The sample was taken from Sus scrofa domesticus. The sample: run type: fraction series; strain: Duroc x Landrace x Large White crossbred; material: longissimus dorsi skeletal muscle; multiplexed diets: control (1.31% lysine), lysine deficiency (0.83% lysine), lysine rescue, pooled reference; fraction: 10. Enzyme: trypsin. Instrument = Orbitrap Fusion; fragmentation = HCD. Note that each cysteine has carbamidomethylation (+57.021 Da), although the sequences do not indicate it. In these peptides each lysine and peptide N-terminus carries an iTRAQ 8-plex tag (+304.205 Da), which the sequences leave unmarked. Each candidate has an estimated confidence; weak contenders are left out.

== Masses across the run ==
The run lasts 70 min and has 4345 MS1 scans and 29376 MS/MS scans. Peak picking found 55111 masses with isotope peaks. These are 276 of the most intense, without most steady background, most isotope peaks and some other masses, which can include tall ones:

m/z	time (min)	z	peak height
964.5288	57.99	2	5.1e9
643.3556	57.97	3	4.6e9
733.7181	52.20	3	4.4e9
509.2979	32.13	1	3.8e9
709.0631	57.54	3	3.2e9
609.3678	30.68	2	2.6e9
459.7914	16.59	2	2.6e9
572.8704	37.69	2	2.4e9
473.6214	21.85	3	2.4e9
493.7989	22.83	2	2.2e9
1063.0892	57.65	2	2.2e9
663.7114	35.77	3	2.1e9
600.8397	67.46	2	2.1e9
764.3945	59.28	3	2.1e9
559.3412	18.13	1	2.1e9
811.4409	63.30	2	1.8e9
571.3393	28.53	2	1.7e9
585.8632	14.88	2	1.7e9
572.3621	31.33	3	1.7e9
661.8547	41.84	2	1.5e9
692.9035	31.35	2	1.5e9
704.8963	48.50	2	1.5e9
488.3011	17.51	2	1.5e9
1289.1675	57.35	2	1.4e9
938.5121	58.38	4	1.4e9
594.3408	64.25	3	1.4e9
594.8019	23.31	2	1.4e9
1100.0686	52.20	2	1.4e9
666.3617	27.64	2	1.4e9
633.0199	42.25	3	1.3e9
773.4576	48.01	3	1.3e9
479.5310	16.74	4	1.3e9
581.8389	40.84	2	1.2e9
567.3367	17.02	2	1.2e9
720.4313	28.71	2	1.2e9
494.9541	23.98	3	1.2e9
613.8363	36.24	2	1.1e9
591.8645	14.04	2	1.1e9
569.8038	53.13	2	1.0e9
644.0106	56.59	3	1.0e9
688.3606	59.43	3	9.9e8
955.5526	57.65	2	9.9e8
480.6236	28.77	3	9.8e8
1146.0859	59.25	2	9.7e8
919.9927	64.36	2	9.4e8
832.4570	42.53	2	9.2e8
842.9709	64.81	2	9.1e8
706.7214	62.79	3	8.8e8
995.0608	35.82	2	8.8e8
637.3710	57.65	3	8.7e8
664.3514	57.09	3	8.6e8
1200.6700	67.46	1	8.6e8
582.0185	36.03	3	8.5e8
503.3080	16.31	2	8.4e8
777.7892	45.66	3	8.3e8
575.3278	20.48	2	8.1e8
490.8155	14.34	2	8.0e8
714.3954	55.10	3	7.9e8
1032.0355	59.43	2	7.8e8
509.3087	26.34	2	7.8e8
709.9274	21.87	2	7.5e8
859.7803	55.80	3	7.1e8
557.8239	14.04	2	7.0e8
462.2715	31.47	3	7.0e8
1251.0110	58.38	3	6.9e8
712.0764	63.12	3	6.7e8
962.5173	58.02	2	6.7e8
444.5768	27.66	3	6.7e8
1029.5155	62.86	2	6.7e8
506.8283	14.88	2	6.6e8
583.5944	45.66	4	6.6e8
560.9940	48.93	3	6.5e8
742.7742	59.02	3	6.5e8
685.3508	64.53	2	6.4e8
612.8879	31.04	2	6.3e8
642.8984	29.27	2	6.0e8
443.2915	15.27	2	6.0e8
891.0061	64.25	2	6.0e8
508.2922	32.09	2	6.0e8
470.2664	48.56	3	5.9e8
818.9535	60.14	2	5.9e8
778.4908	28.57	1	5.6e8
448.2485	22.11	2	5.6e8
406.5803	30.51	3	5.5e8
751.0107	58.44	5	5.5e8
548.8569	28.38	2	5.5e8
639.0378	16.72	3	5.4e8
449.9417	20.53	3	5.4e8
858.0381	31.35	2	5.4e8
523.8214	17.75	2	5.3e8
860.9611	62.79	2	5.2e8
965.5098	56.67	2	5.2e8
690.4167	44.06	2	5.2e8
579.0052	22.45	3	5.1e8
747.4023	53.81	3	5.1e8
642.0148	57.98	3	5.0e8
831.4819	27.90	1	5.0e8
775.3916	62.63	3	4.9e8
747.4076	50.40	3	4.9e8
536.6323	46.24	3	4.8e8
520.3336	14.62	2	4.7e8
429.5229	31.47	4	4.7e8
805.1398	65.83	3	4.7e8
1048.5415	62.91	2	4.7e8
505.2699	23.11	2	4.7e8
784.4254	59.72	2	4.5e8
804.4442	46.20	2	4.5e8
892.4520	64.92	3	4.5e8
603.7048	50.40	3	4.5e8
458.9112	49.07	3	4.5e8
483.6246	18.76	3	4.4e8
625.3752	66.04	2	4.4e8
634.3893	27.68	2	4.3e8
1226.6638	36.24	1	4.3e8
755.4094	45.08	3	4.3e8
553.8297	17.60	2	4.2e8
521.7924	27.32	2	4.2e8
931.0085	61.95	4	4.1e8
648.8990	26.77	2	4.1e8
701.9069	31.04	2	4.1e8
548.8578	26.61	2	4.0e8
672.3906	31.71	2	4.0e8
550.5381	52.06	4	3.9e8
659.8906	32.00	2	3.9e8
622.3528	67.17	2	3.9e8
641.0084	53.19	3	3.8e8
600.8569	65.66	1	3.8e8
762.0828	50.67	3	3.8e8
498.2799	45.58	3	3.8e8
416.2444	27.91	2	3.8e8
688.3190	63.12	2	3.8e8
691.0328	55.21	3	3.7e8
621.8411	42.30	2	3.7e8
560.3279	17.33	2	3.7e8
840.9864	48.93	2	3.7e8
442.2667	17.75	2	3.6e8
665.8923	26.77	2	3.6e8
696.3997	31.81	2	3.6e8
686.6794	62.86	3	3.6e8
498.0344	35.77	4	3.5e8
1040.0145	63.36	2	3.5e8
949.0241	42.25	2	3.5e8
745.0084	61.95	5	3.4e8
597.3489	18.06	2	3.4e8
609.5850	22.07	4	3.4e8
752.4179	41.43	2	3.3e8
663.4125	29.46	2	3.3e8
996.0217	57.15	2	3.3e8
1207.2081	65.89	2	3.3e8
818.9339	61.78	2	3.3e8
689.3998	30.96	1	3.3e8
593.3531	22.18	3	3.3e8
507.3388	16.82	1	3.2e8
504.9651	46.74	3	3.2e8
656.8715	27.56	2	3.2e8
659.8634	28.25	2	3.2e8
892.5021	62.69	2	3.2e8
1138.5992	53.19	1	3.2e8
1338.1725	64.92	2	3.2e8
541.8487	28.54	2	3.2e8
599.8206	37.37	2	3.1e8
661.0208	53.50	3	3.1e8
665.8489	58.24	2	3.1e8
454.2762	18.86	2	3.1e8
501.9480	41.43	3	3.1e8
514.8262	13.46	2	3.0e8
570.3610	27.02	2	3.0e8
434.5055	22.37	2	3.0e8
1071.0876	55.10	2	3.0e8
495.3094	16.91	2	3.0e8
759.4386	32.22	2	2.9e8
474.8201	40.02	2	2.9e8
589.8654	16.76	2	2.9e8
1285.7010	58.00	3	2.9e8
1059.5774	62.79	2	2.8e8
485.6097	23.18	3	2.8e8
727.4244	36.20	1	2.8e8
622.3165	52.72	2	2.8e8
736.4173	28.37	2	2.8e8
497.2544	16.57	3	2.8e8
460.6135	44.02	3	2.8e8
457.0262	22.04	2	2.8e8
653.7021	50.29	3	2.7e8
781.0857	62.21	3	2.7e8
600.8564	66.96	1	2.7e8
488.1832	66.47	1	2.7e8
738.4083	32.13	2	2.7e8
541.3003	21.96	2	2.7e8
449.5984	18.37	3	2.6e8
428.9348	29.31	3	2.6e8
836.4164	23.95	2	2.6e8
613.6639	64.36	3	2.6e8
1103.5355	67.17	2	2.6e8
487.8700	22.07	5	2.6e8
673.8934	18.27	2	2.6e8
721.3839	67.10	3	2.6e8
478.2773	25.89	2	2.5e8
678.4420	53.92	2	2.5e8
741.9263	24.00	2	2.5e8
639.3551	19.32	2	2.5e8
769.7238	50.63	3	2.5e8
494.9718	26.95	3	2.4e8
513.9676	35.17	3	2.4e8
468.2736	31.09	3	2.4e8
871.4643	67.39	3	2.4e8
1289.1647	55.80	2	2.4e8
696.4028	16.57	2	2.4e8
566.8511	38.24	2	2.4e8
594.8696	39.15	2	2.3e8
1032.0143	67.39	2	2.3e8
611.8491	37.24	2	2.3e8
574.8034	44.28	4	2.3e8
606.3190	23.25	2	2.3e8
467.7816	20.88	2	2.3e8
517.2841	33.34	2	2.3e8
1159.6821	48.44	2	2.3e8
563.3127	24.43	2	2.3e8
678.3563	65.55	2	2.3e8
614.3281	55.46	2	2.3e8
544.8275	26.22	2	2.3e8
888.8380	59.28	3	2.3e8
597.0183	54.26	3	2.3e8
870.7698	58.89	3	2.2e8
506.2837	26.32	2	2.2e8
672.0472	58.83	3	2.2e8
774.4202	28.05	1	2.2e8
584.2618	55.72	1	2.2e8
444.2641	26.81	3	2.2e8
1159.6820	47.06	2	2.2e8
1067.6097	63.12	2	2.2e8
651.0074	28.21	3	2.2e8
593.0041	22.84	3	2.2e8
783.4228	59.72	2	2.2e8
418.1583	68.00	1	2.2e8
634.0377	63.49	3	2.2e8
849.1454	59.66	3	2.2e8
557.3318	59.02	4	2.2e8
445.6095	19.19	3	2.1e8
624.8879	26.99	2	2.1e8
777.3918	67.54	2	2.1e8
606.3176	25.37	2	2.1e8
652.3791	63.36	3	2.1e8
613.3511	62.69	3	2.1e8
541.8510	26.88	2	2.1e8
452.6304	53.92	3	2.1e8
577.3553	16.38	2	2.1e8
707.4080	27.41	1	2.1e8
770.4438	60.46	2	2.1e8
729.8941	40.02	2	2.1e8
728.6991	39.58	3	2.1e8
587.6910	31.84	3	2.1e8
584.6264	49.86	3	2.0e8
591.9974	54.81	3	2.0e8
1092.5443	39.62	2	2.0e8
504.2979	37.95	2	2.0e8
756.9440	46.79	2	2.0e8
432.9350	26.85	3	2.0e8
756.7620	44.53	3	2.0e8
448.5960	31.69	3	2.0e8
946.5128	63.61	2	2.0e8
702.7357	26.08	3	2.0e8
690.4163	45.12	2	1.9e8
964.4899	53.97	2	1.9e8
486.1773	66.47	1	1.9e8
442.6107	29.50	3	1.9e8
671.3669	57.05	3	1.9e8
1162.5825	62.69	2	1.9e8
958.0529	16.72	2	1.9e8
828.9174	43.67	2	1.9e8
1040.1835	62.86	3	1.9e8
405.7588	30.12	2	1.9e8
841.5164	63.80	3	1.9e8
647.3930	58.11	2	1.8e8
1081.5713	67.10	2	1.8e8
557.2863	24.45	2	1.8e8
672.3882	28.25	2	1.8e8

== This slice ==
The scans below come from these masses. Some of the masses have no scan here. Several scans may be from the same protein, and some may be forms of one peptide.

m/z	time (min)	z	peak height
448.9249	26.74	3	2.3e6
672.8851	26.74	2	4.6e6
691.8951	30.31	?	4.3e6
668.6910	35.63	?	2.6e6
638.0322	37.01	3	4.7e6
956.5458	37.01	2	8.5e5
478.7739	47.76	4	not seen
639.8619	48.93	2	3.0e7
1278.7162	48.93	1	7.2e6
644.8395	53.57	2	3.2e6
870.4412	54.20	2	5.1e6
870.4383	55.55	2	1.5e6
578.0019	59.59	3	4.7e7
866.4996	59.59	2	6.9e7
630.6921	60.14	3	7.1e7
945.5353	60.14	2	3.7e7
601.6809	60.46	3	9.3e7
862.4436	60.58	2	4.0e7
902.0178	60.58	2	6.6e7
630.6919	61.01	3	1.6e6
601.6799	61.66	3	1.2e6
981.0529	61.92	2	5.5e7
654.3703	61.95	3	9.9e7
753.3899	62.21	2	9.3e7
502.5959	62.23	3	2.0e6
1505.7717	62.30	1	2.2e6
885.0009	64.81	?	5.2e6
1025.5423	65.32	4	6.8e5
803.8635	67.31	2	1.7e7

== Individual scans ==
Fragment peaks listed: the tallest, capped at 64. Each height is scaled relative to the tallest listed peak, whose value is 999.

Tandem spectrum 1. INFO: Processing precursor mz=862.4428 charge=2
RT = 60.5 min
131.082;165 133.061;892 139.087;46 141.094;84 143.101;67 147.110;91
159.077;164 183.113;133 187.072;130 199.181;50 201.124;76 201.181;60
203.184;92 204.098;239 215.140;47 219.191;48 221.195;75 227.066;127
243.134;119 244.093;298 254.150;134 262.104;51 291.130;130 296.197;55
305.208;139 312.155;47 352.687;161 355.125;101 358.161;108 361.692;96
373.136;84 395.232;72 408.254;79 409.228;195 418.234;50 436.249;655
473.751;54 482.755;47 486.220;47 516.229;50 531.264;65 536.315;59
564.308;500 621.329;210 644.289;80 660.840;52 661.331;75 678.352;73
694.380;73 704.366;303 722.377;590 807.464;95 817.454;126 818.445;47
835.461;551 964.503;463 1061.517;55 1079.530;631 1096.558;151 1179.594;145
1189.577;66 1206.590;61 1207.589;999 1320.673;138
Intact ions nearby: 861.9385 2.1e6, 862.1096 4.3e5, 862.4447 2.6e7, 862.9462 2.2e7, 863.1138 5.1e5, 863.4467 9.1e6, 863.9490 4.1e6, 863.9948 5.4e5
What each peak is: y1 +N = 133.061 | y2 +A = 204.098 | y3 +S = 291.130 | b1 +M = 436.249 | b2 +Q = 564.308 | b3 +G = 621.329 | b4 +T = 722.377 | b5 +L = 835.461 | b6 +E = 964.503 | b7 +D = 1079.530 | b8 +Q = 1207.589 | b9 +I = 1320.673 | y2-NH3 = 187.072 | b4-H2O = 704.366 | b5-H2O = 817.454 | b5-NH3 = 818.445 | b7-H2O = 1061.517 | b8-H2O = 1189.577 | a1 = 408.254 | a2 = 536.315 | a4 = 694.380 | a5 = 807.464 | a8 = 1179.594 | int GT-CO = 131.082 | int GT = 159.077 | int IS-H2O = 183.113 | int IS = 201.124 | int TL = 215.140 | int LE = 243.134 | int DQ = 244.093 | int EDQ-H2O = 355.125 | int LED = 358.161 | int EDQ = 373.136 | int LEDQ = 486.220
Suggested sequence: MQGTLEDQIISAN
Confidence: very strong, 99%
Other possibilities: none found
Protein: Myosin-1 (MYH1, Q9TV61) (or a close relative)

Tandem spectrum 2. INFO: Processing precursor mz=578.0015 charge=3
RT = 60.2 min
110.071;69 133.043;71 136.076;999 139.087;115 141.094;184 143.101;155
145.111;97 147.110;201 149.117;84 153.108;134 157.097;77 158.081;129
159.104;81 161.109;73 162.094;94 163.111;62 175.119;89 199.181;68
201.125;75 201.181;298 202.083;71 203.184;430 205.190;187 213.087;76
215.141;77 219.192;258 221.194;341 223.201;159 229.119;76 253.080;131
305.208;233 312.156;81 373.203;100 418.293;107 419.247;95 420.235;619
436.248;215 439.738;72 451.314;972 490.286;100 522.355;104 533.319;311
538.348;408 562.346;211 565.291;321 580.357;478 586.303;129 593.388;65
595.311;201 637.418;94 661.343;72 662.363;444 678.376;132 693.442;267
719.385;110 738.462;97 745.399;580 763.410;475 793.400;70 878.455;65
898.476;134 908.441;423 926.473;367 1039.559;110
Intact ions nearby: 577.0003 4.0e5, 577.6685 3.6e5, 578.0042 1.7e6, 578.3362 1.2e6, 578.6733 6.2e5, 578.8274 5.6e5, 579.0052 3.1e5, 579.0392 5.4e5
What each peak is: y1 +K = 451.314 | y2 +E = 580.357 | y3 +L = 693.442 | b1 +D = 420.235 | b2 +I = 533.319 | b3 +E = 662.363 | b4 +T = 763.410 | b5 +Y = 926.473 | b6 +L = 1039.559 | y2-H2O = 562.346 | b4-H2O = 745.399 | a5 = 898.476 | immonium Y = 136.076
Suggested sequence: DIETYLLEK
Confidence: very strong, 99%
Other possibilities: none found
Protein: Myosin-1 (MYH1, Q9TV61) (or a close relative)

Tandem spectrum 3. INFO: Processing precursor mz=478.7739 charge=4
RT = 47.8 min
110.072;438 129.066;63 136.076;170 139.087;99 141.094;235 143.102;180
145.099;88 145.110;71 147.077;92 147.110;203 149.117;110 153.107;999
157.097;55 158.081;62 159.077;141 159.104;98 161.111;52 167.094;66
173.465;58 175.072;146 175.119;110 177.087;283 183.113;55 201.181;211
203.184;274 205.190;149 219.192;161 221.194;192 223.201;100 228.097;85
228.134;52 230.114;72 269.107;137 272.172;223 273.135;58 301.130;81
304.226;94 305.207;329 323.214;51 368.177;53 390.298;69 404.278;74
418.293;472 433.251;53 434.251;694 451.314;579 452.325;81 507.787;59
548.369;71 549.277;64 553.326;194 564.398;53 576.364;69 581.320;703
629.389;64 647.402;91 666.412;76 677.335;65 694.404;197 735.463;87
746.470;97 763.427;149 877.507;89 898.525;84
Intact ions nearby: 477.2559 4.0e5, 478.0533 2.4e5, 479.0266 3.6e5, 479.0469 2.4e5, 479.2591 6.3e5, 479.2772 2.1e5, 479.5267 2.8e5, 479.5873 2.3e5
What each peak is: y1 +K = 451.314 | y2 +L = 564.398 | y4 +GN = 735.463 | y5 +Y = 898.525 | b1 +L = 418.293 | b3 +TG = 576.364 | b4 +A = 647.402 | b5 +V = 746.470 | b6 +M = 877.507 | b7(2+) +H = 507.787 | b4-H2O = 629.389 | a1 = 390.298 | a3 = 548.369 | int GAV = 228.134 | int TGA = 230.114 | immonium H = 110.072 | immonium Y = 136.076
Suggested sequence: LTGAVMHYGNLK
Confidence: very strong, 99%
Other possibilities: none found
Protein: Myosin-1 (MYH1, Q9TV61) (or a close relative)

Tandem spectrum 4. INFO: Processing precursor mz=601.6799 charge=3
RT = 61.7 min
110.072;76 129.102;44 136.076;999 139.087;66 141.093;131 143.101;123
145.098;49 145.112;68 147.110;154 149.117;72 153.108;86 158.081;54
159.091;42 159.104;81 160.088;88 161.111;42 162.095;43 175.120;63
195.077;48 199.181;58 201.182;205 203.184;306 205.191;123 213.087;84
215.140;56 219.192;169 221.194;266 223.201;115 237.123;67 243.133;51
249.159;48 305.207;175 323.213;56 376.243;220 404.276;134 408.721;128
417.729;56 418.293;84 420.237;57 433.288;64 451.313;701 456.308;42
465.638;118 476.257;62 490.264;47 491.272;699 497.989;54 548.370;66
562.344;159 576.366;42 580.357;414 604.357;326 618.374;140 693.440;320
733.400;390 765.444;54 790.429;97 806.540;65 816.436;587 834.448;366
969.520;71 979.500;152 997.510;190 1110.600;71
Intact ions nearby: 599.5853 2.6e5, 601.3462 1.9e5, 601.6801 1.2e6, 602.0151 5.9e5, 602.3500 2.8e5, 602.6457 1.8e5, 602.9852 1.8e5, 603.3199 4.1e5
Compared with scan 2, this peptide measures about 71.04 Da heavier. The peaks in common include scan 2's y1, y2 and y3. Moved by the same mass: that scan's b1 to 491.272 (b2 here), b2 to 604.357 (b3 here), b3 to 733.400 (b4 here), b4 to 834.448 (b5 here), b5 to 997.510 (b6 here).
What each peak is: y1 +K = 451.313 | y2 +E = 580.357 | y3 +L = 693.440 | b1 +A = 376.243 | b2 +D = 491.272 | b3 +I = 604.357 | b4 +E = 733.400 | b5 +T = 834.448 | b6 +Y = 997.510 | b7 +L = 1110.600 | y2-H2O = 562.344 | b5-H2O = 816.436 | b6-H2O = 979.500 | a3 = 576.366 | a6 = 969.520 | int IE-CO = 215.140 | int IE = 243.133 | immonium Y = 136.076
Suggested sequence: ADIETYLLEK
Confidence: very strong, 99%
Other possibilities: none found
Protein: Myosin-1 (MYH1, Q9TV61) (or a close relative)

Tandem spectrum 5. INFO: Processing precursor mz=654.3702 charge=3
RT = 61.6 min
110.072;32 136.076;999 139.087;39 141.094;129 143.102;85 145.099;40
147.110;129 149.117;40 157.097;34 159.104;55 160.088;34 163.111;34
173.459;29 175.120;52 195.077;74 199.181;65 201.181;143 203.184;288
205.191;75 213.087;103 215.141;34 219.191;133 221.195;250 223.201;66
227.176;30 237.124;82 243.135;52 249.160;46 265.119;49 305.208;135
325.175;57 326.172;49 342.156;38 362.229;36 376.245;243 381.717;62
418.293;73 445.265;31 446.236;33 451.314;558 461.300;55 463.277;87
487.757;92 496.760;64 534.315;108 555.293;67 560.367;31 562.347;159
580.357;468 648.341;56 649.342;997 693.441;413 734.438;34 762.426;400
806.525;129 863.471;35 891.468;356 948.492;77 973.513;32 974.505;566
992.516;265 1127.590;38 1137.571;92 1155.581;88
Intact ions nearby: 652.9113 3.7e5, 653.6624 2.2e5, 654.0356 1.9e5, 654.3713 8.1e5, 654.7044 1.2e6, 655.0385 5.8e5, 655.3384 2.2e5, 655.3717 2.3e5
Compared with scan 4, the neutral mass is about 158.07 Da heavier. Recurring here: that scan's b1, y1, y2 and y3. Shifted by that mass: that scan's b2 to 649.342 (b4 here), b3 to 762.426 (b5 here), b4 to 891.468 (b6 here), b5 to 992.516 (b7 here), b6 to 1155.581 (b8 here).
What each peak is: y1 +K = 451.314 | y2 +E = 580.357 | y3 +L = 693.441 | y4 +L = 806.525 | b1 +A = 376.245 | b2 +S = 463.277 | b3 +A = 534.315 | b4 +D = 649.342 | b5 +I = 762.426 | b6 +E = 891.468 | b7 +T = 992.516 | b8 +Y = 1155.581 | y2-H2O = 562.347 | b2-H2O = 445.265 | b7-H2O = 974.505 | b8-H2O = 1137.571 | a6 = 863.471 | int LL-CO = 199.181 | int LL = 227.176 | int TY-CO = 237.124 | int IE = 243.135 | int TY = 265.119 | immonium Y = 136.076
Suggested sequence: ASADIETYLLEK
Confidence: very strong, 99%
Other possibilities: none found
Protein: Myosin-1 (MYH1, Q9TV61) (or a close relative)

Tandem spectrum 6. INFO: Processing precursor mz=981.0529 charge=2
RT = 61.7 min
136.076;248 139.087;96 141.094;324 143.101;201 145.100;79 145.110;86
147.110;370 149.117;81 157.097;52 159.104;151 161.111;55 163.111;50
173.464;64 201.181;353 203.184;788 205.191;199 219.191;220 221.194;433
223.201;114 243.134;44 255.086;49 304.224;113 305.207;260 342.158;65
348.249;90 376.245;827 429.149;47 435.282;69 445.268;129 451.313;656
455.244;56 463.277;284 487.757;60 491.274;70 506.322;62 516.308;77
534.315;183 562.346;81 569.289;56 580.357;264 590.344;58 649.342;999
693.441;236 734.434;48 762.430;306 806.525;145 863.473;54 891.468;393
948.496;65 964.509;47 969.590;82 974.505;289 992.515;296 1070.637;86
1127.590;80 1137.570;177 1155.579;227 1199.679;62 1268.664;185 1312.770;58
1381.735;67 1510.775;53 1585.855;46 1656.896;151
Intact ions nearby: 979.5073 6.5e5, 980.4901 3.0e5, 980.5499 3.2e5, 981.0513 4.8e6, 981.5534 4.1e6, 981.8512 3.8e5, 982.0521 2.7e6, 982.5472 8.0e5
Same neutral mass as scan 5, at another charge and at about the same time. Shared peaks include that scan's b5, b6, b7, b8, y1, y2, y3 and y4.
What each peak is: y1 +K = 451.313 | y2 +E = 580.357 | y3 +L = 693.441 | y4 +L = 806.525 | y5 +Y = 969.590 | y6 +T = 1070.637 | y7 +E = 1199.679 | y8 +I = 1312.770 | y11 +SAD = 1585.855 | b1 +A = 376.245 | b2 +S = 463.277 | b3 +A = 534.315 | b4 +D = 649.342 | b5 +I = 762.430 | b6 +E = 891.468 | b7 +T = 992.515 | b8 +Y = 1155.579 | b9 +L = 1268.664 | b10 +L = 1381.735 | b11 +E = 1510.775 | y2-H2O = 562.346 | b2-H2O = 445.268 | b3-H2O = 516.308 | b7-H2O = 974.505 | b8-H2O = 1137.570 | a1 = 348.249 | a2 = 435.282 | a3 = 506.322 | a5 = 734.434 | a6 = 863.473 | a8 = 1127.590 | int IE = 243.134 | immonium Y = 136.076
Suggested sequence: ASADIETYLLEK
Confidence: very strong, 99%
Other possibilities: none found
Protein: Myosin-1 (MYH1, Q9TV61) (or a close relative)

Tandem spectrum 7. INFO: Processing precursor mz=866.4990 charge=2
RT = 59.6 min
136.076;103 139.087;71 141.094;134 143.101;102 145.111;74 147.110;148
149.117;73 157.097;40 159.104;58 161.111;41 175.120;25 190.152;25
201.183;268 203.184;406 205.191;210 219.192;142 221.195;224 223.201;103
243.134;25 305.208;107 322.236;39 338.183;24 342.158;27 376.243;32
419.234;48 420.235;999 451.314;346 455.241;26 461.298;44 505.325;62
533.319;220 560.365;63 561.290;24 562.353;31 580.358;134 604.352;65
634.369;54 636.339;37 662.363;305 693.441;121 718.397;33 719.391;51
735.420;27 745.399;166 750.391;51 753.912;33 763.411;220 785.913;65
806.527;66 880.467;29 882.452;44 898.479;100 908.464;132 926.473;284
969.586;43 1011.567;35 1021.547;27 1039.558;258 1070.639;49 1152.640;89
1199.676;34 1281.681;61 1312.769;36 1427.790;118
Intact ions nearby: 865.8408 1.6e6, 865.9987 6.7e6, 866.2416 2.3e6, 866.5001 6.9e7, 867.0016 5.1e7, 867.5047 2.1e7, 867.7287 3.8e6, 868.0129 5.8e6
Same neutral mass as scan 2, in a different charge state. Recurring here: that scan's b2, b3, b4, b5, b6, y1, y2 and y3.
What each peak is: y1 +K = 451.314 | y2 +E = 580.358 | y3 +L = 693.441 | y4 +L = 806.527 | y5 +Y = 969.586 | y6 +T = 1070.639 | y7 +E = 1199.676 | y8 +I = 1312.769 | b1 +D = 420.235 | b2 +I = 533.319 | b3 +E = 662.363 | b4 +T = 763.411 | b5 +Y = 926.473 | b6 +L = 1039.558 | b7 +L = 1152.640 | b8 +E = 1281.681 | b4-H2O = 745.399 | b5-H2O = 908.464 | b6-H2O = 1021.547 | a2 = 505.325 | a3 = 634.369 | a4 = 735.420 | a5 = 898.479 | a6 = 1011.567 | int IE = 243.134 | immonium Y = 136.076
Suggested sequence: DIETYLLEK
Confidence: very strong, 99%
Other possibilities: none found
Protein: Myosin-1 (MYH1, Q9TV61) (or a close relative)

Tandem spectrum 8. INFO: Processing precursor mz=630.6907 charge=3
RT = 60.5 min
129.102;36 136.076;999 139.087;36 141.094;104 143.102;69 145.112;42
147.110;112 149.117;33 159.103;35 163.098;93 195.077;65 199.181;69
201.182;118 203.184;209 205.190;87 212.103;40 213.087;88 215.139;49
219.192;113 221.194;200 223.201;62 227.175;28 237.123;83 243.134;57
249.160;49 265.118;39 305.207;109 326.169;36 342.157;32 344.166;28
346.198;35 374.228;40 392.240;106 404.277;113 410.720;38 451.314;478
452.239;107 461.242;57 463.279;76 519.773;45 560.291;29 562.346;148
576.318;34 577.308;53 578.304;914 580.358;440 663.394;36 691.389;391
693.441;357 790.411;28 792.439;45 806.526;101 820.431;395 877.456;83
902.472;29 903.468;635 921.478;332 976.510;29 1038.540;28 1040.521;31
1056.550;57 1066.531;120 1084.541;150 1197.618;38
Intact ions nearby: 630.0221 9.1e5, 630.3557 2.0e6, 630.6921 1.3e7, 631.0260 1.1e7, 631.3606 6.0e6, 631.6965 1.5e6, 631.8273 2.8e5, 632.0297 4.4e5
Against scan 5, the neutral mass is about 71.04 Da lighter. Recurring here: scan 5's y1, y2, y3 and y4. Moved by the same mass: scan 5's b2 to 392.240 (b1 here), b3 to 463.279 (b2 here), b4 to 578.304 (b3 here), b5 to 691.389 (b4 here), b6 to 820.431 (b5 here).
What each peak is: y1 +K = 451.314 | y2 +E = 580.358 | y3 +L = 693.441 | y4 +L = 806.526 | b1 +S = 392.240 | b2 +A = 463.279 | b3 +D = 578.304 | b4 +I = 691.389 | b5 +E = 820.431 | b6 +T = 921.478 | b7 +Y = 1084.541 | b8 +L = 1197.618 | y2-H2O = 562.346 | b3-H2O = 560.291 | b6-H2O = 903.468 | b7-H2O = 1066.531 | a4 = 663.394 | a5 = 792.439 | a7 = 1056.550 | int LL-CO = 199.181 | int IE-CO = 215.139 | int LL = 227.175 | int TY-CO = 237.123 | int IE = 243.134 | int TY = 265.118 | immonium Y = 136.076
Suggested sequence: SADIETYLLEK
Confidence: very strong, 99%
Other possibilities: none found
Protein: Myosin-1 (MYH1, Q9TV61) (or a close relative)

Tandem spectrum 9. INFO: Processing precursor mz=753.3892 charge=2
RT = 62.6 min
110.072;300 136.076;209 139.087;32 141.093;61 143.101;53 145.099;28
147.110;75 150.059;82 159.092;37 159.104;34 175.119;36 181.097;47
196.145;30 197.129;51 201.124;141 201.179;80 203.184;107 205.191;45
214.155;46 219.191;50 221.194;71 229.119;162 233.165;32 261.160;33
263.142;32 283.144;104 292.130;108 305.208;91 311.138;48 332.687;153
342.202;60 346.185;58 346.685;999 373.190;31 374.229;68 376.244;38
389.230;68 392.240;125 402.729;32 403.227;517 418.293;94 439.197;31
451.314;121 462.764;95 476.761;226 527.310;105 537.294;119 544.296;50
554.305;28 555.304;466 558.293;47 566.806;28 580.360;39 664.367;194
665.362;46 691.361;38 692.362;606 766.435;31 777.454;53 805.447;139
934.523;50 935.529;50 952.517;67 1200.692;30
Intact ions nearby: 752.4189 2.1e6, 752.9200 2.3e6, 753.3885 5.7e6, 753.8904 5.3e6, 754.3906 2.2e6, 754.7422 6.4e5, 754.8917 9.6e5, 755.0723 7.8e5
What each peak is: y1 +M = 150.059 | y2 +I = 263.142 | b1 +S = 392.240 | b2 +Y = 555.304 | b3 +H = 692.362 | b4 +I = 805.447 | b4(2+) = 403.227 | b5 +F = 952.517 | b5(2+) = 476.761 | b6(2+) +Y = 558.293 | y3-H2O = 373.190 | b2-H2O = 537.294 | a2 = 527.310 | a3 = 664.367 | a4 = 777.454 | int IF-CO = 233.165 | int IF = 261.160 | int FY-CO = 283.144 | int YQ = 292.130 | int FY = 311.138 | int FYQ = 439.197 | immonium H = 110.072 | immonium Y = 136.076
Suggested sequence: SYHIFYQIM
Confidence: very strong, 99%
Other possibilities: none found
Protein: Myosin-1 (MYH1, Q9TV61) (or a close relative)

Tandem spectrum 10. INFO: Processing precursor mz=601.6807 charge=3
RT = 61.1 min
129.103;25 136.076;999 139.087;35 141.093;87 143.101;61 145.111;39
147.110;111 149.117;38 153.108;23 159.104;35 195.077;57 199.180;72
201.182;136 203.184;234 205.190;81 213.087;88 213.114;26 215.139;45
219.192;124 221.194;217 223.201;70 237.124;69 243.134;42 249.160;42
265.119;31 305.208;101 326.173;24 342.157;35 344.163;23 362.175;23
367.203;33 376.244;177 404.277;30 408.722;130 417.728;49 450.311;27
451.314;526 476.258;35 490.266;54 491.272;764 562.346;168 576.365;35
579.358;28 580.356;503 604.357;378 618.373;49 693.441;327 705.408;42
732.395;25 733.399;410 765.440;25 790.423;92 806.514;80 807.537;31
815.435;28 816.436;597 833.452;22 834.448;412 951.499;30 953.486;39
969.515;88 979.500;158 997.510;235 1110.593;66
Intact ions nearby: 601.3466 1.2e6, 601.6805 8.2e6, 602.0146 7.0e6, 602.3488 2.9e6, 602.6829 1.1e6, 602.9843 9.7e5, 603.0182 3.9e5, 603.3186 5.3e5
Same precursor as scan 4. Recurring here: that scan's b3, b4, b5, b6, b7, y1, y2 and y3.
What each peak is: y1 +K = 451.314 | y2 +E = 580.356 | y3 +L = 693.441 | y4 +L = 806.514 | b1 +A = 376.244 | b2 +D = 491.272 | b3 +I = 604.357 | b4 +E = 733.399 | b5 +T = 834.448 | b6 +Y = 997.510 | b7 +L = 1110.593 | y2-H2O = 562.346 | b5-H2O = 816.436 | b6-H2O = 979.500 | a3 = 576.365 | a4 = 705.408 | a6 = 969.515 | int IE-CO = 215.139 | int IE = 243.134 | immonium Y = 136.076 | cleaved tag = 305.208
Suggested sequence: ADIETYLLEK
Confidence: very strong, 99%
Other possibilities: none found
Protein: Myosin-1 (MYH1, Q9TV61) (or a close relative)

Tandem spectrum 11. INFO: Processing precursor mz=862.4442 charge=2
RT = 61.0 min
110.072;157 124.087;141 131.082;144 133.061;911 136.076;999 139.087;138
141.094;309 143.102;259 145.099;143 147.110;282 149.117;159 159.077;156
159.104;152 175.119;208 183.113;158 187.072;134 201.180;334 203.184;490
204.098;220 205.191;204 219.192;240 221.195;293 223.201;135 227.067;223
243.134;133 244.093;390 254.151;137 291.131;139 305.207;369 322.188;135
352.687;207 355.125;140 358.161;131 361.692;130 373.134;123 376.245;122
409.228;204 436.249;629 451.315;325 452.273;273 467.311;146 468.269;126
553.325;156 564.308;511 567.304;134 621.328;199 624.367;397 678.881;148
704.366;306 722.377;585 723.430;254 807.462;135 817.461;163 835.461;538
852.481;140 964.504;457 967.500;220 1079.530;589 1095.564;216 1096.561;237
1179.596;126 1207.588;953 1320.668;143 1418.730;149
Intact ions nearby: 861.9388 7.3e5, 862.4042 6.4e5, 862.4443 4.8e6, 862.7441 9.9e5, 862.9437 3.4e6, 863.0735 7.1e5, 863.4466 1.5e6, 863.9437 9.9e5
The same precursor as scan 1. The peaks in common include scan 1's b5, b6, b7, b8, b9, y1, y2 and y3.
What each peak is: y1 +N = 133.061 | y2 +A = 204.098 | y3 +S = 291.131 | b1 +M = 436.249 | b2 +Q = 564.308 | b3 +G = 621.328 | b4 +T = 722.377 | b5 +L = 835.461 | b6 +E = 964.504 | b7 +D = 1079.530 | b8 +Q = 1207.588 | b9 +I = 1320.668 | y2-NH3 = 187.072 | b4-H2O = 704.366 | b5-H2O = 817.461 | a5 = 807.462 | a8 = 1179.596 | int EDQ-H2O = 355.125 | int LED = 358.161 | int EDQ = 373.134
Suggested sequence: MQGTLEDQIISAN
Confidence: very strong, 99%
Other possibilities: none found
Protein: Myosin-1 (MYH1, Q9TV61) (or a close relative)

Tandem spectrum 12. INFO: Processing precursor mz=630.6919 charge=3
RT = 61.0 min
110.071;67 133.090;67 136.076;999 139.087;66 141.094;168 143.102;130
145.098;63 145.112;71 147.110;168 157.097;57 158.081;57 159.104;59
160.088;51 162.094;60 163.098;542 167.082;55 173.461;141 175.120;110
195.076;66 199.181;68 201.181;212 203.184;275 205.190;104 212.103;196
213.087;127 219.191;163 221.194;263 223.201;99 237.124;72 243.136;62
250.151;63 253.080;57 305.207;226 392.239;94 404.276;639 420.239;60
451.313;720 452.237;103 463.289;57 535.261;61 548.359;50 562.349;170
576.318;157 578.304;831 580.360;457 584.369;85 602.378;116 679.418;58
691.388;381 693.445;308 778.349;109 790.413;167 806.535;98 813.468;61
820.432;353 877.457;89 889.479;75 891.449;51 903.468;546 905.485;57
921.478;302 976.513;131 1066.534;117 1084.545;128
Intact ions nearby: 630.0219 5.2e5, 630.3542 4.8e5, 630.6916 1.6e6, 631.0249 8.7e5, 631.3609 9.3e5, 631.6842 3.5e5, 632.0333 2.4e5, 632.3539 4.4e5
The same precursor as scan 8. Recurring here: that scan's b4, b5, b6, b7, y1, y2, y3 and y4.
What each peak is: y1 +K = 451.313 | y2 +E = 580.360 | y3 +L = 693.445 | y4 +L = 806.535 | b1 +S = 392.239 | b2 +A = 463.289 | b3 +D = 578.304 | b4 +I = 691.388 | b5 +E = 820.432 | b6 +T = 921.478 | b7 +Y = 1084.545 | y2-H2O = 562.349 | b6-H2O = 903.468 | b7-H2O = 1066.534 | immonium Y = 136.076
Suggested sequence: SADIETYLLEK
Confidence: very strong, 99%
Other possibilities: none found
Protein: Myosin-1 (MYH1, Q9TV61) (or a close relative)

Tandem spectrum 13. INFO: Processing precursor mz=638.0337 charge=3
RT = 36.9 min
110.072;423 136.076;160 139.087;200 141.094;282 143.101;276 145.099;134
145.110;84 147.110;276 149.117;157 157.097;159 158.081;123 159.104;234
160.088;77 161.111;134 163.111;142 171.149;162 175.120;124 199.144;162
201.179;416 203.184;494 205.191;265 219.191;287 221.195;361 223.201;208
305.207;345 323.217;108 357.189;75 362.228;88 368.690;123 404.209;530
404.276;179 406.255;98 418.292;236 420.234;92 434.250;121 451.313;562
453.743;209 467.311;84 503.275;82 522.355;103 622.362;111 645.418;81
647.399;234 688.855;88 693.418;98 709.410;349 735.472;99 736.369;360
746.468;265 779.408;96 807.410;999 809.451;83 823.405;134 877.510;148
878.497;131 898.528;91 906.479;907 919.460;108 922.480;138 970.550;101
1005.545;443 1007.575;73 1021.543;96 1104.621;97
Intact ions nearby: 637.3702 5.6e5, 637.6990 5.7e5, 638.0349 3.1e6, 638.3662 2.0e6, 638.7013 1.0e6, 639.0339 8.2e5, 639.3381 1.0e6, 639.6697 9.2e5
Same neutral mass as scan 3, in a different charge state, but 11 min earlier. Shared peaks include that scan's b1, b4, b5, b6, y1, y4 and y5.
What each peak is: y1 +K = 451.313 | y4 +GNL = 735.472 | y5 +Y = 898.528 | b1 +L = 418.292 | b4 +TGA = 647.399 | b5 +V = 746.468 | b6 +M = 877.510 | y10-NH3(2+) = 688.855 | immonium H = 110.072 | immonium Y = 136.076
Suggested sequence: LTGAVMHYGNLK
Confidence: very strong, 99%
Other possibilities: none found
Protein: Myosin-1 (MYH1, Q9TV61) (or a close relative)

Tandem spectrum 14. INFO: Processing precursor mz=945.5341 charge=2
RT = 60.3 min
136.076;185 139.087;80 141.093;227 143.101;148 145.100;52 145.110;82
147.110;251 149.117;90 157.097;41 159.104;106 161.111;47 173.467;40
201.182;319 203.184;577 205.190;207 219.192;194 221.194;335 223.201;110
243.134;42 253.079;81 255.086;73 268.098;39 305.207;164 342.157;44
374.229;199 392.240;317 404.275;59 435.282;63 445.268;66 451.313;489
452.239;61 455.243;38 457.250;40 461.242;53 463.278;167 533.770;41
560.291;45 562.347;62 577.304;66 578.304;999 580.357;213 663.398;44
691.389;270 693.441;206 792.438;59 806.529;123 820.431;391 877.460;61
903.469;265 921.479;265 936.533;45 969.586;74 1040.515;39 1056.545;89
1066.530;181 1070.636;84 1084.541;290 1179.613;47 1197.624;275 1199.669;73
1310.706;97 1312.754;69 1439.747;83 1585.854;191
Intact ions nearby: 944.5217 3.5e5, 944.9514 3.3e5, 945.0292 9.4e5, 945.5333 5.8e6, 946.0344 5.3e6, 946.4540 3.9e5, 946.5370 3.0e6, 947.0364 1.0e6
Same neutral mass as scan 12, in a different charge state. Recurring here: scan 12's b4, b5, b6, b7, y1, y2, y3 and y4.
What each peak is: y1 +K = 451.313 | y2 +E = 580.357 | y3 +L = 693.441 | y4 +L = 806.529 | y5 +Y = 969.586 | y6 +T = 1070.636 | y7 +E = 1199.669 | y8 +I = 1312.754 | b1 +S = 392.240 | b2 +A = 463.278 | b3 +D = 578.304 | b4 +I = 691.389 | b5 +E = 820.431 | b6 +T = 921.479 | b7 +Y = 1084.541 | b8 +L = 1197.624 | b9 +L = 1310.706 | b10 +E = 1439.747 | y2-H2O = 562.347 | b2-H2O = 445.268 | b3-H2O = 560.291 | b6-H2O = 903.469 | b7-H2O = 1066.530 | b8-H2O = 1179.613 | a2 = 435.282 | a4 = 663.398 | a5 = 792.438 | a7 = 1056.545 | parent-H2O(2+) = 936.533 | int IE = 243.134 | immonium Y = 136.076
Suggested sequence: SADIETYLLEK
Confidence: very strong, 99%
Other possibilities: none found
Protein: Myosin-1 (MYH1, Q9TV61) (or a close relative)

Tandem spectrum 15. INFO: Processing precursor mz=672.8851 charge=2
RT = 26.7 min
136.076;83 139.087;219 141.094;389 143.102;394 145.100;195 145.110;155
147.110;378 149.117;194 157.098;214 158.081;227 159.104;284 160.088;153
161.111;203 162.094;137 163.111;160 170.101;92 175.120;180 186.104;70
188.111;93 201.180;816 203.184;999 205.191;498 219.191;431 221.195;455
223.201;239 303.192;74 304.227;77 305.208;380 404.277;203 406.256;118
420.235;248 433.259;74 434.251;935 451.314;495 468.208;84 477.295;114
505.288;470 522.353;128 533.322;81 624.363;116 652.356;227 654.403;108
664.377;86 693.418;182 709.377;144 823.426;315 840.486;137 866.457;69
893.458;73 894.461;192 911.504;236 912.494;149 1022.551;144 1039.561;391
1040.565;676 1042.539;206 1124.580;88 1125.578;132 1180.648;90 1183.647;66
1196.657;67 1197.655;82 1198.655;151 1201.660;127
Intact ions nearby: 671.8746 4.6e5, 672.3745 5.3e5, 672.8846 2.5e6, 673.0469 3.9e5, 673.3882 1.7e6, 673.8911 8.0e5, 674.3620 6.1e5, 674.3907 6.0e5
What each peak is: y1 +K = 451.314 | y2 +A = 522.353 | y4 +GN = 693.418 | y5 +F = 840.486 | y6 +A = 911.504 | b1 +E = 434.251 | b2 +A = 505.288 | b3 +F = 652.356 | b4 +G = 709.377 | b5 +N = 823.426 | b6 +A = 894.461 | a1 = 406.256 | a2 = 477.295 | a3 = 624.363 | a6 = 866.457 | parent-NH3(2+) = 664.377
Suggested sequence: EAFGNAK
Confidence: very strong, 99%
Other possibilities: none found
Protein: Myosin-1 (MYH1, Q9TV61) (or a close relative)

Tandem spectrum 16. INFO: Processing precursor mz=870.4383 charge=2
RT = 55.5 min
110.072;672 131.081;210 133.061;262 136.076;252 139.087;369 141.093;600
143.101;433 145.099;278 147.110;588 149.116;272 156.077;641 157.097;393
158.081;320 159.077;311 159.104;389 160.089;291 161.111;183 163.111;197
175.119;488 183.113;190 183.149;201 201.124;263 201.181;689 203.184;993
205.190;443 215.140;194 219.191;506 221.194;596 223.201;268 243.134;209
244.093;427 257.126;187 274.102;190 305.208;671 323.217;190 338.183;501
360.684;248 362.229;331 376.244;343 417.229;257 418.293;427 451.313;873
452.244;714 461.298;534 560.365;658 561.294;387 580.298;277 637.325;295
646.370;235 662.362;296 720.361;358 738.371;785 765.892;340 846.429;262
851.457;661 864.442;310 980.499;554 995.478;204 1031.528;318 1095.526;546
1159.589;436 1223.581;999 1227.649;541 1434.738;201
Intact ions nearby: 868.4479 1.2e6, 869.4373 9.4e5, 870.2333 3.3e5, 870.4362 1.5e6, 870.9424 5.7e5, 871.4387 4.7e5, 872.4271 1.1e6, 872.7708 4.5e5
Relative to scan 11, this peptide measures about 15.99 Da heavier. Recurring here: that scan's y1. Shifted by that mass: scan 11's b1 to 452.244, b2 to 580.298, b3 to 637.325, b4 to 738.371, b5 to 851.457.
What each peak is: y1 +N = 133.061 | b1 +M[Oxidation] = 452.244 | b2 +Q = 580.298 | b3 +G = 637.325 | b4 +T = 738.371 | b5 +L = 851.457 | b6 +E = 980.499 | b7 +D = 1095.526 | b8 +Q = 1223.581 | y3-NH3 = 274.102 | b4-H2O = 720.361 | b7-CH4SO = 1031.528 | b8-CH4SO = 1159.589
Suggested sequence: M[Oxidation]QGTLEDQIISAN
Confidence: very strong, 99%
Other possibilities: none found
Protein: Myosin-1 (MYH1, Q9TV61) (or a close relative)

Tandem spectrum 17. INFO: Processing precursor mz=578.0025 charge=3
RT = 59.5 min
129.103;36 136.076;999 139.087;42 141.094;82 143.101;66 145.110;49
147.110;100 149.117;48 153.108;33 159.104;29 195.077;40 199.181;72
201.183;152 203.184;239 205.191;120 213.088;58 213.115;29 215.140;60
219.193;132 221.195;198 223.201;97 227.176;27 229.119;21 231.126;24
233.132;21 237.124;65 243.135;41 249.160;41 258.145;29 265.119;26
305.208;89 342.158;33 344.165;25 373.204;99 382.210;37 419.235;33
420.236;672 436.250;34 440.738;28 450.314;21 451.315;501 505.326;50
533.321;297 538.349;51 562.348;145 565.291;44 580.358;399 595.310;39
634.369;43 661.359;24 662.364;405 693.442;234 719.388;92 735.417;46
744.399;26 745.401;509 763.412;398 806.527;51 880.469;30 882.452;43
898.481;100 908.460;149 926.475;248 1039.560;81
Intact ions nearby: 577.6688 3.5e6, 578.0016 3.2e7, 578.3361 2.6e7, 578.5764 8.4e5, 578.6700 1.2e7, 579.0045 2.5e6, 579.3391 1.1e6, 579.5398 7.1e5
Same neutral mass as scan 7, in a different charge state and at about the same time. Shared peaks include that scan's b3, b4, b5, b6, y1, y2, y3 and y4.
What each peak is: y1 +K = 451.315 | y2 +E = 580.358 | y3 +L = 693.442 | y4 +L = 806.527 | b1 +D = 420.236 | b2 +I = 533.321 | b3 +E = 662.364 | b4 +T = 763.412 | b5 +Y = 926.475 | b6 +L = 1039.560 | y2-H2O = 562.348 | b4-H2O = 745.401 | b5-H2O = 908.460 | a2 = 505.326 | a3 = 634.369 | a4 = 735.417 | a5 = 898.481 | int LL-CO = 199.181 | int IE-CO = 215.140 | int LL = 227.176 | int TY-CO = 237.124 | int IE = 243.135 | int TY = 265.119 | immonium Y = 136.076
Suggested sequence: DIETYLLEK
Confidence: very strong, 99%
Other possibilities: none found
Protein: Myosin-1 (MYH1, Q9TV61) (or a close relative)

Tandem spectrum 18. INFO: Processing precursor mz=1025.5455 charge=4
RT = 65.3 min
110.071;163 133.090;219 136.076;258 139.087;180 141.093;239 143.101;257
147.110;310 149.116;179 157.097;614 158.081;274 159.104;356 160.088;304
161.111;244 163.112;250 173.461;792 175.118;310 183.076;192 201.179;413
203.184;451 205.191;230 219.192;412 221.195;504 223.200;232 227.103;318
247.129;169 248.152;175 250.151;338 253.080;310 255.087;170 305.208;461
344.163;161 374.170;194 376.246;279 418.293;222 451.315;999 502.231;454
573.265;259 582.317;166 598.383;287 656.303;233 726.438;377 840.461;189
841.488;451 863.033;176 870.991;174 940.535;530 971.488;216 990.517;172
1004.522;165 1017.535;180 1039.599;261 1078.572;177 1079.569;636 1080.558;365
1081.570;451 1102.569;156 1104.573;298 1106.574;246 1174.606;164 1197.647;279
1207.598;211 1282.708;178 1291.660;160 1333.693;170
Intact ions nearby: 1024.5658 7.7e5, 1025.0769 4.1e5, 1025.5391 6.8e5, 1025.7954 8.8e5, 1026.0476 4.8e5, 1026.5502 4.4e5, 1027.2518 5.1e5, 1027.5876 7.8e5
What each peak is: y1 +R = 175.118 | b8 = 1207.598
Suggested sequence: MQGTLEDQIISANPLLEAFGNAKTVRNDNSSR at M+1
Confidence: very weak, 25%
Other possibilities: MQGTLEDQIISANPLLEAFGNAKTVRN[Deamidated]DNSSR (very weak, 10%); MQGTLEDQIISANPLLEAFGN[Deamidated]AKTVRNDNSSR (very weak, 10%); MQGTLEDQIISANPLLEAFGNAKTVRNDN[Deamidated]SSR (very weak, 10%)
Protein: Myosin-1 (MYH1, Q9TV61) (or a close relative), if the peptide is right

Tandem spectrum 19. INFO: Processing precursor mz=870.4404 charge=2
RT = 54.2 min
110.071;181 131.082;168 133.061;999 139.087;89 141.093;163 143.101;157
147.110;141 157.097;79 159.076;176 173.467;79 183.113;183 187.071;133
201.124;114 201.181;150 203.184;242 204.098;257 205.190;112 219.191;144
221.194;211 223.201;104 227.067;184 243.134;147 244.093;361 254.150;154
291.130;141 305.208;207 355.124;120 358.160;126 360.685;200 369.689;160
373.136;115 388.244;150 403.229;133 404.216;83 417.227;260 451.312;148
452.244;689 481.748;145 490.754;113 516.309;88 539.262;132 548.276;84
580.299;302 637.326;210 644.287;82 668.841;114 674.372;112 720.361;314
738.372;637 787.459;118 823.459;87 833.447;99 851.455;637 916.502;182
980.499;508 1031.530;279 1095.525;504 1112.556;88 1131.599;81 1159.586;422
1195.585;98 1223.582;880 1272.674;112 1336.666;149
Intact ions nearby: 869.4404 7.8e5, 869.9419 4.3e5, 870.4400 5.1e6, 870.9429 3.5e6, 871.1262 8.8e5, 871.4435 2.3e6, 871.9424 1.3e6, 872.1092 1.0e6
The same precursor as scan 16. The peaks in common include scan 16's b2, b3, b4, b5, b6, b7, b8 and y1.
What each peak is: y1 +N = 133.061 | y2 +A = 204.098 | y3 +S = 291.130 | y4 +I = 404.216 | b1 +M[Oxidation] = 452.244 | b2 +Q = 580.299 | b3 +G = 637.326 | b4 +T = 738.372 | b5 +L = 851.455 | b6 +E = 980.499 | b7 +D = 1095.525 | b8 +Q = 1223.582 | b9 +I = 1336.666 | y2-NH3 = 187.071 | b2-CH4SO = 516.309 | b4-CH4SO = 674.372 | b4-H2O = 720.361 | b5-CH4SO = 787.459 | b5-H2O = 833.447 | b6-CH4SO = 916.502 | b7-CH4SO = 1031.530 | b8-CH4SO = 1159.586 | b9-CH4SO = 1272.674 | a5 = 823.459 | a8 = 1195.585 | int GT-CO = 131.082 | int GT = 159.076 | int IS-H2O = 183.113 | int IS = 201.124 | int LE = 243.134 | int DQ = 244.093 | int EDQ-H2O = 355.124 | int LED = 358.160 | int EDQ = 373.136
Suggested sequence: M[Oxidation]QGTLEDQIISAN
Confidence: very strong, 99%
Other possibilities: none found
Protein: Myosin-1 (MYH1, Q9TV61) (or a close relative)

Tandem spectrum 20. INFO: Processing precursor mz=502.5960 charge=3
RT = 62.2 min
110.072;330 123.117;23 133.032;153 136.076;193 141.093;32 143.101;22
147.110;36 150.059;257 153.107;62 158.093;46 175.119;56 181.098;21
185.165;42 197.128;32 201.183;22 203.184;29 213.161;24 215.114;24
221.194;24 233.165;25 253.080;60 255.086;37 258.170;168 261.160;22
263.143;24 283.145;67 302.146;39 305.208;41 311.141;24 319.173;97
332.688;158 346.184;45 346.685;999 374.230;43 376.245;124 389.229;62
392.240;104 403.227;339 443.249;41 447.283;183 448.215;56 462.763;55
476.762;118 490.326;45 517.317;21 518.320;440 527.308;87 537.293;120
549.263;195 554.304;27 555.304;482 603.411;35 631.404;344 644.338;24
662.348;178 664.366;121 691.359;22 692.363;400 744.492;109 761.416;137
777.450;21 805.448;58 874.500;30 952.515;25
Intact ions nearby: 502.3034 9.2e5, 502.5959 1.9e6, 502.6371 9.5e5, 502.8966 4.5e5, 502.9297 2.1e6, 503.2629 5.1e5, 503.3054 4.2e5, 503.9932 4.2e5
The same neutral mass as scan 9, at another charge and at about the same time. Recurring here: scan 9's b2, b3, b4, b4(2+), b5, b5(2+), y1 and y2.
What each peak is: y1 +M = 150.059 | y2 +I = 263.143 | b1 +S = 392.240 | b2 +Y = 555.304 | b3 +H = 692.363 | b3(2+) = 346.685 | b4 +I = 805.448 | b4(2+) = 403.227 | b5 +F = 952.515 | b5(2+) = 476.762 | y8-NH3(2+) = 549.263 | b2-H2O = 537.293 | a2 = 527.308 | a3 = 664.366 | a4 = 777.450 | int IF-CO = 233.165 | int IF = 261.160 | immonium H = 110.072 | immonium Y = 136.076
Suggested sequence: SYHIFYQIM
Confidence: very strong, 99%
Other possibilities: none found
Protein: Myosin-1 (MYH1, Q9TV61) (or a close relative)

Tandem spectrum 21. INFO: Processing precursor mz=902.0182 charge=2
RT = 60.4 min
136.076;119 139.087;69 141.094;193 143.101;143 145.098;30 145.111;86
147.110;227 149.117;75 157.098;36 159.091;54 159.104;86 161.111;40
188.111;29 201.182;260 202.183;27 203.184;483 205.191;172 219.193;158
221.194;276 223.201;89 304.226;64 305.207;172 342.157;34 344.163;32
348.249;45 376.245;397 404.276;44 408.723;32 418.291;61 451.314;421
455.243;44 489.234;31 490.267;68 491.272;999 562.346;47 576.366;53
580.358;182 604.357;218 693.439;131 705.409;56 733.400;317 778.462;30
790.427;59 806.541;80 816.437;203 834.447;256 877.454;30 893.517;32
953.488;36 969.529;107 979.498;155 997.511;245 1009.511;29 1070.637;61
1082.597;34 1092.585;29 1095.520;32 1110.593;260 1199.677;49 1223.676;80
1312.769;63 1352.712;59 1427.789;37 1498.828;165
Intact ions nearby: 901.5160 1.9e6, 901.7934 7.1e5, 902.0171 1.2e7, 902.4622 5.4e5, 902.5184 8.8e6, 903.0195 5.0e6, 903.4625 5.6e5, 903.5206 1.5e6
Same neutral mass as scan 10, at another charge. The peaks in common include that scan's b3, b4, b5, b6, b7, y1, y2 and y3.
What each peak is: y1 +K = 451.314 | y2 +E = 580.358 | y3 +L = 693.439 | y6 +TYL = 1070.637 | y7 +E = 1199.677 | y8 +I = 1312.769 | y9 +D = 1427.789 | b1 +A = 376.245 | b2 +D = 491.272 | b3 +I = 604.357 | b4 +E = 733.400 | b5 +T = 834.447 | b6 +Y = 997.511 | b7 +L = 1110.593 | b8 +L = 1223.676 | b9 +E = 1352.712 | y2-H2O = 562.346 | b5-H2O = 816.437 | b6-H2O = 979.498 | b7-H2O = 1092.585 | a1 = 348.249 | a3 = 576.366 | a4 = 705.409 | a7 = 1082.597 | immonium Y = 136.076
Suggested sequence: ADIETYLLEK
Confidence: very strong, 99%
Other possibilities: none found
Protein: Myosin-1 (MYH1, Q9TV61) (or a close relative)

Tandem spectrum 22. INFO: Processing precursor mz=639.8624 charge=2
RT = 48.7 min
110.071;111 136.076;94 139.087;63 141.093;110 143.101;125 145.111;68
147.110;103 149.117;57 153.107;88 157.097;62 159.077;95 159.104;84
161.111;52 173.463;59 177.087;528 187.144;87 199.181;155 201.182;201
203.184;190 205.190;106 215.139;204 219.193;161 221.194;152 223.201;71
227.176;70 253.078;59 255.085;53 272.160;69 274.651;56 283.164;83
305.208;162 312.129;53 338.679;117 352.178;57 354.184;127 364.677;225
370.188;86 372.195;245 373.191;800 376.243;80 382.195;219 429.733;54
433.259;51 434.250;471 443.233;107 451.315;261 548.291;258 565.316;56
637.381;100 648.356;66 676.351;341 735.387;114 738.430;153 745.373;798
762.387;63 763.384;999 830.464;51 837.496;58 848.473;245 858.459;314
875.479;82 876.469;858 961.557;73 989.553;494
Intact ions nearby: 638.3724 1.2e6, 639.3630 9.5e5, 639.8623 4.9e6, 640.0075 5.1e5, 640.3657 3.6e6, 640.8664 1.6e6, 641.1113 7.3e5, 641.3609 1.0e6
What each peak is: y2 +TG = 177.087 | b1 +E = 434.250 | b2 +N = 548.291 | b3 +Q = 676.351 | b4 +S = 763.384 | b5 +I = 876.469 | b6 +L = 989.553 | y2-H2O = 159.077 | y3-H2O = 272.160 | b4-H2O = 745.373 | b5-H2O = 858.459 | a3 = 648.356 | a4 = 735.387 | a5 = 848.473 | a6 = 961.557 | int IT-CO = 187.144 | int IL-CO = 199.181 | int IT = 215.139 | int IL = 227.176
Suggested sequence: ENQSILITG
Confidence: very strong, 99%
Other possibilities: none found
Protein: Myosin-1 (MYH1, Q9TV61) (or a close relative)

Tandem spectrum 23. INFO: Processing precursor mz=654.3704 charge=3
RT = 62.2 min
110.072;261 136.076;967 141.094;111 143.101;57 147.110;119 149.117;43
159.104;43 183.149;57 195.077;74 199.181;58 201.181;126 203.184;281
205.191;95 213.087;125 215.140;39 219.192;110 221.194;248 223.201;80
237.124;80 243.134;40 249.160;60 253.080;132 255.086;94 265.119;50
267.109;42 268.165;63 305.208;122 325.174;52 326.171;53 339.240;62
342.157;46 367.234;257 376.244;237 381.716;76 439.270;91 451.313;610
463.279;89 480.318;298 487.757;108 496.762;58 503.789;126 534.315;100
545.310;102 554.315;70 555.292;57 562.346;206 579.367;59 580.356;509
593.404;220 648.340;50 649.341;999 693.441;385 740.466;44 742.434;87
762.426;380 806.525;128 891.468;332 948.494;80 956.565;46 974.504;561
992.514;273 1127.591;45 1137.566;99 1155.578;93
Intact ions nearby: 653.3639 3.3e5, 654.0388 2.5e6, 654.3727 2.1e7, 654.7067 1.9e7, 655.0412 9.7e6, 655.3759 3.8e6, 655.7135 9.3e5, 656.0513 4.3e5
Same precursor as scan 5. Shared peaks include that scan's b5, b6, b7, b8, y1, y2, y3 and y4.
What each peak is: y1 +K = 451.313 | y2 +E = 580.356 | y3 +L = 693.441 | y4 +L = 806.525 | b1 +A = 376.244 | b2 +S = 463.279 | b3 +A = 534.315 | b4 +D = 649.341 | b5 +I = 762.426 | b6 +E = 891.468 | b7 +T = 992.514 | b8 +Y = 1155.578 | y2-H2O = 562.346 | b7-H2O = 974.504 | b8-H2O = 1137.566 | int IE-CO = 215.140 | int TY-CO = 237.124 | int IE = 243.134 | int TY = 265.119 | immonium Y = 136.076
Suggested sequence: ASADIETYLLEK
Confidence: very strong, 99%
Other possibilities: none found
Protein: Myosin-1 (MYH1, Q9TV61) (or a close relative)

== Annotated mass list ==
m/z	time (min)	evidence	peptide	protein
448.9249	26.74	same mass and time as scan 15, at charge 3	EAFGNAK	MYH1 (or a close relative)
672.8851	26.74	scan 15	EAFGNAK	MYH1 (or a close relative)
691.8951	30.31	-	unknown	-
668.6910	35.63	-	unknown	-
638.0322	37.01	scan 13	LTGAVMHYGNLK	MYH1 (or a close relative)
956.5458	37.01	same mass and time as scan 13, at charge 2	LTGAVMHYGNLK	MYH1 (or a close relative)
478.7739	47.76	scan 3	LTGAVMHYGNLK	MYH1 (or a close relative)
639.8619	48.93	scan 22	ENQSILITG	MYH1 (or a close relative)
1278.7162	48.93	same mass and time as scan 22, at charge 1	ENQSILITG	MYH1 (or a close relative)
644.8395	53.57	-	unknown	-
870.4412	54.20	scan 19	M[Oxidation]QGTLEDQIISAN	MYH1 (or a close relative)
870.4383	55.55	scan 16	M[Oxidation]QGTLEDQIISAN	MYH1 (or a close relative)
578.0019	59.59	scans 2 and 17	DIETYLLEK	MYH1 (or a close relative)
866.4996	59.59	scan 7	DIETYLLEK	MYH1 (or a close relative)
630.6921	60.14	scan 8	SADIETYLLEK	MYH1 (or a close relative)
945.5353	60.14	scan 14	SADIETYLLEK	MYH1 (or a close relative)
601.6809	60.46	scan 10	ADIETYLLEK	MYH1 (or a close relative)
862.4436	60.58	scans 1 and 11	MQGTLEDQIISAN	MYH1 (or a close relative)
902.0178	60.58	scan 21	ADIETYLLEK	MYH1 (or a close relative)
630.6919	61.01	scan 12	SADIETYLLEK	MYH1 (or a close relative)
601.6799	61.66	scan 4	ADIETYLLEK	MYH1 (or a close relative)
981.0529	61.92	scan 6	ASADIETYLLEK	MYH1 (or a close relative)
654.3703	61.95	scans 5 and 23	ASADIETYLLEK	MYH1 (or a close relative)
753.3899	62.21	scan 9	SYHIFYQIM	MYH1 (or a close relative)
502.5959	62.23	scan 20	SYHIFYQIM	MYH1 (or a close relative)
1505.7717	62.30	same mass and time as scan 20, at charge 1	SYHIFYQIM	MYH1 (or a close relative)
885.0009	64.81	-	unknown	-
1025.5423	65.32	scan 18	MQGTLEDQIISANPLLEAFGNAKTVRNDNSSR at M+1 (only a guess)	MYH1 (or a close relative), if the peptide is right
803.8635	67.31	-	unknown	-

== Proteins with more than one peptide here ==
- Scans 1, 2, 3, 4, 5, 6, 7, 8, 9, 10, 11, 12, 13, 14, 15, 16, 17, 19, 20, 21, 22 and 23: 9 peptides of Myosin-1 (MYH1, Q9TV61). These scans cover residues 171-179, 215-227, 231-237, 262-273, 285-293 and 355-366 of its 1939 residues. Each could also come from a close relative. Scan 18 may belong here too.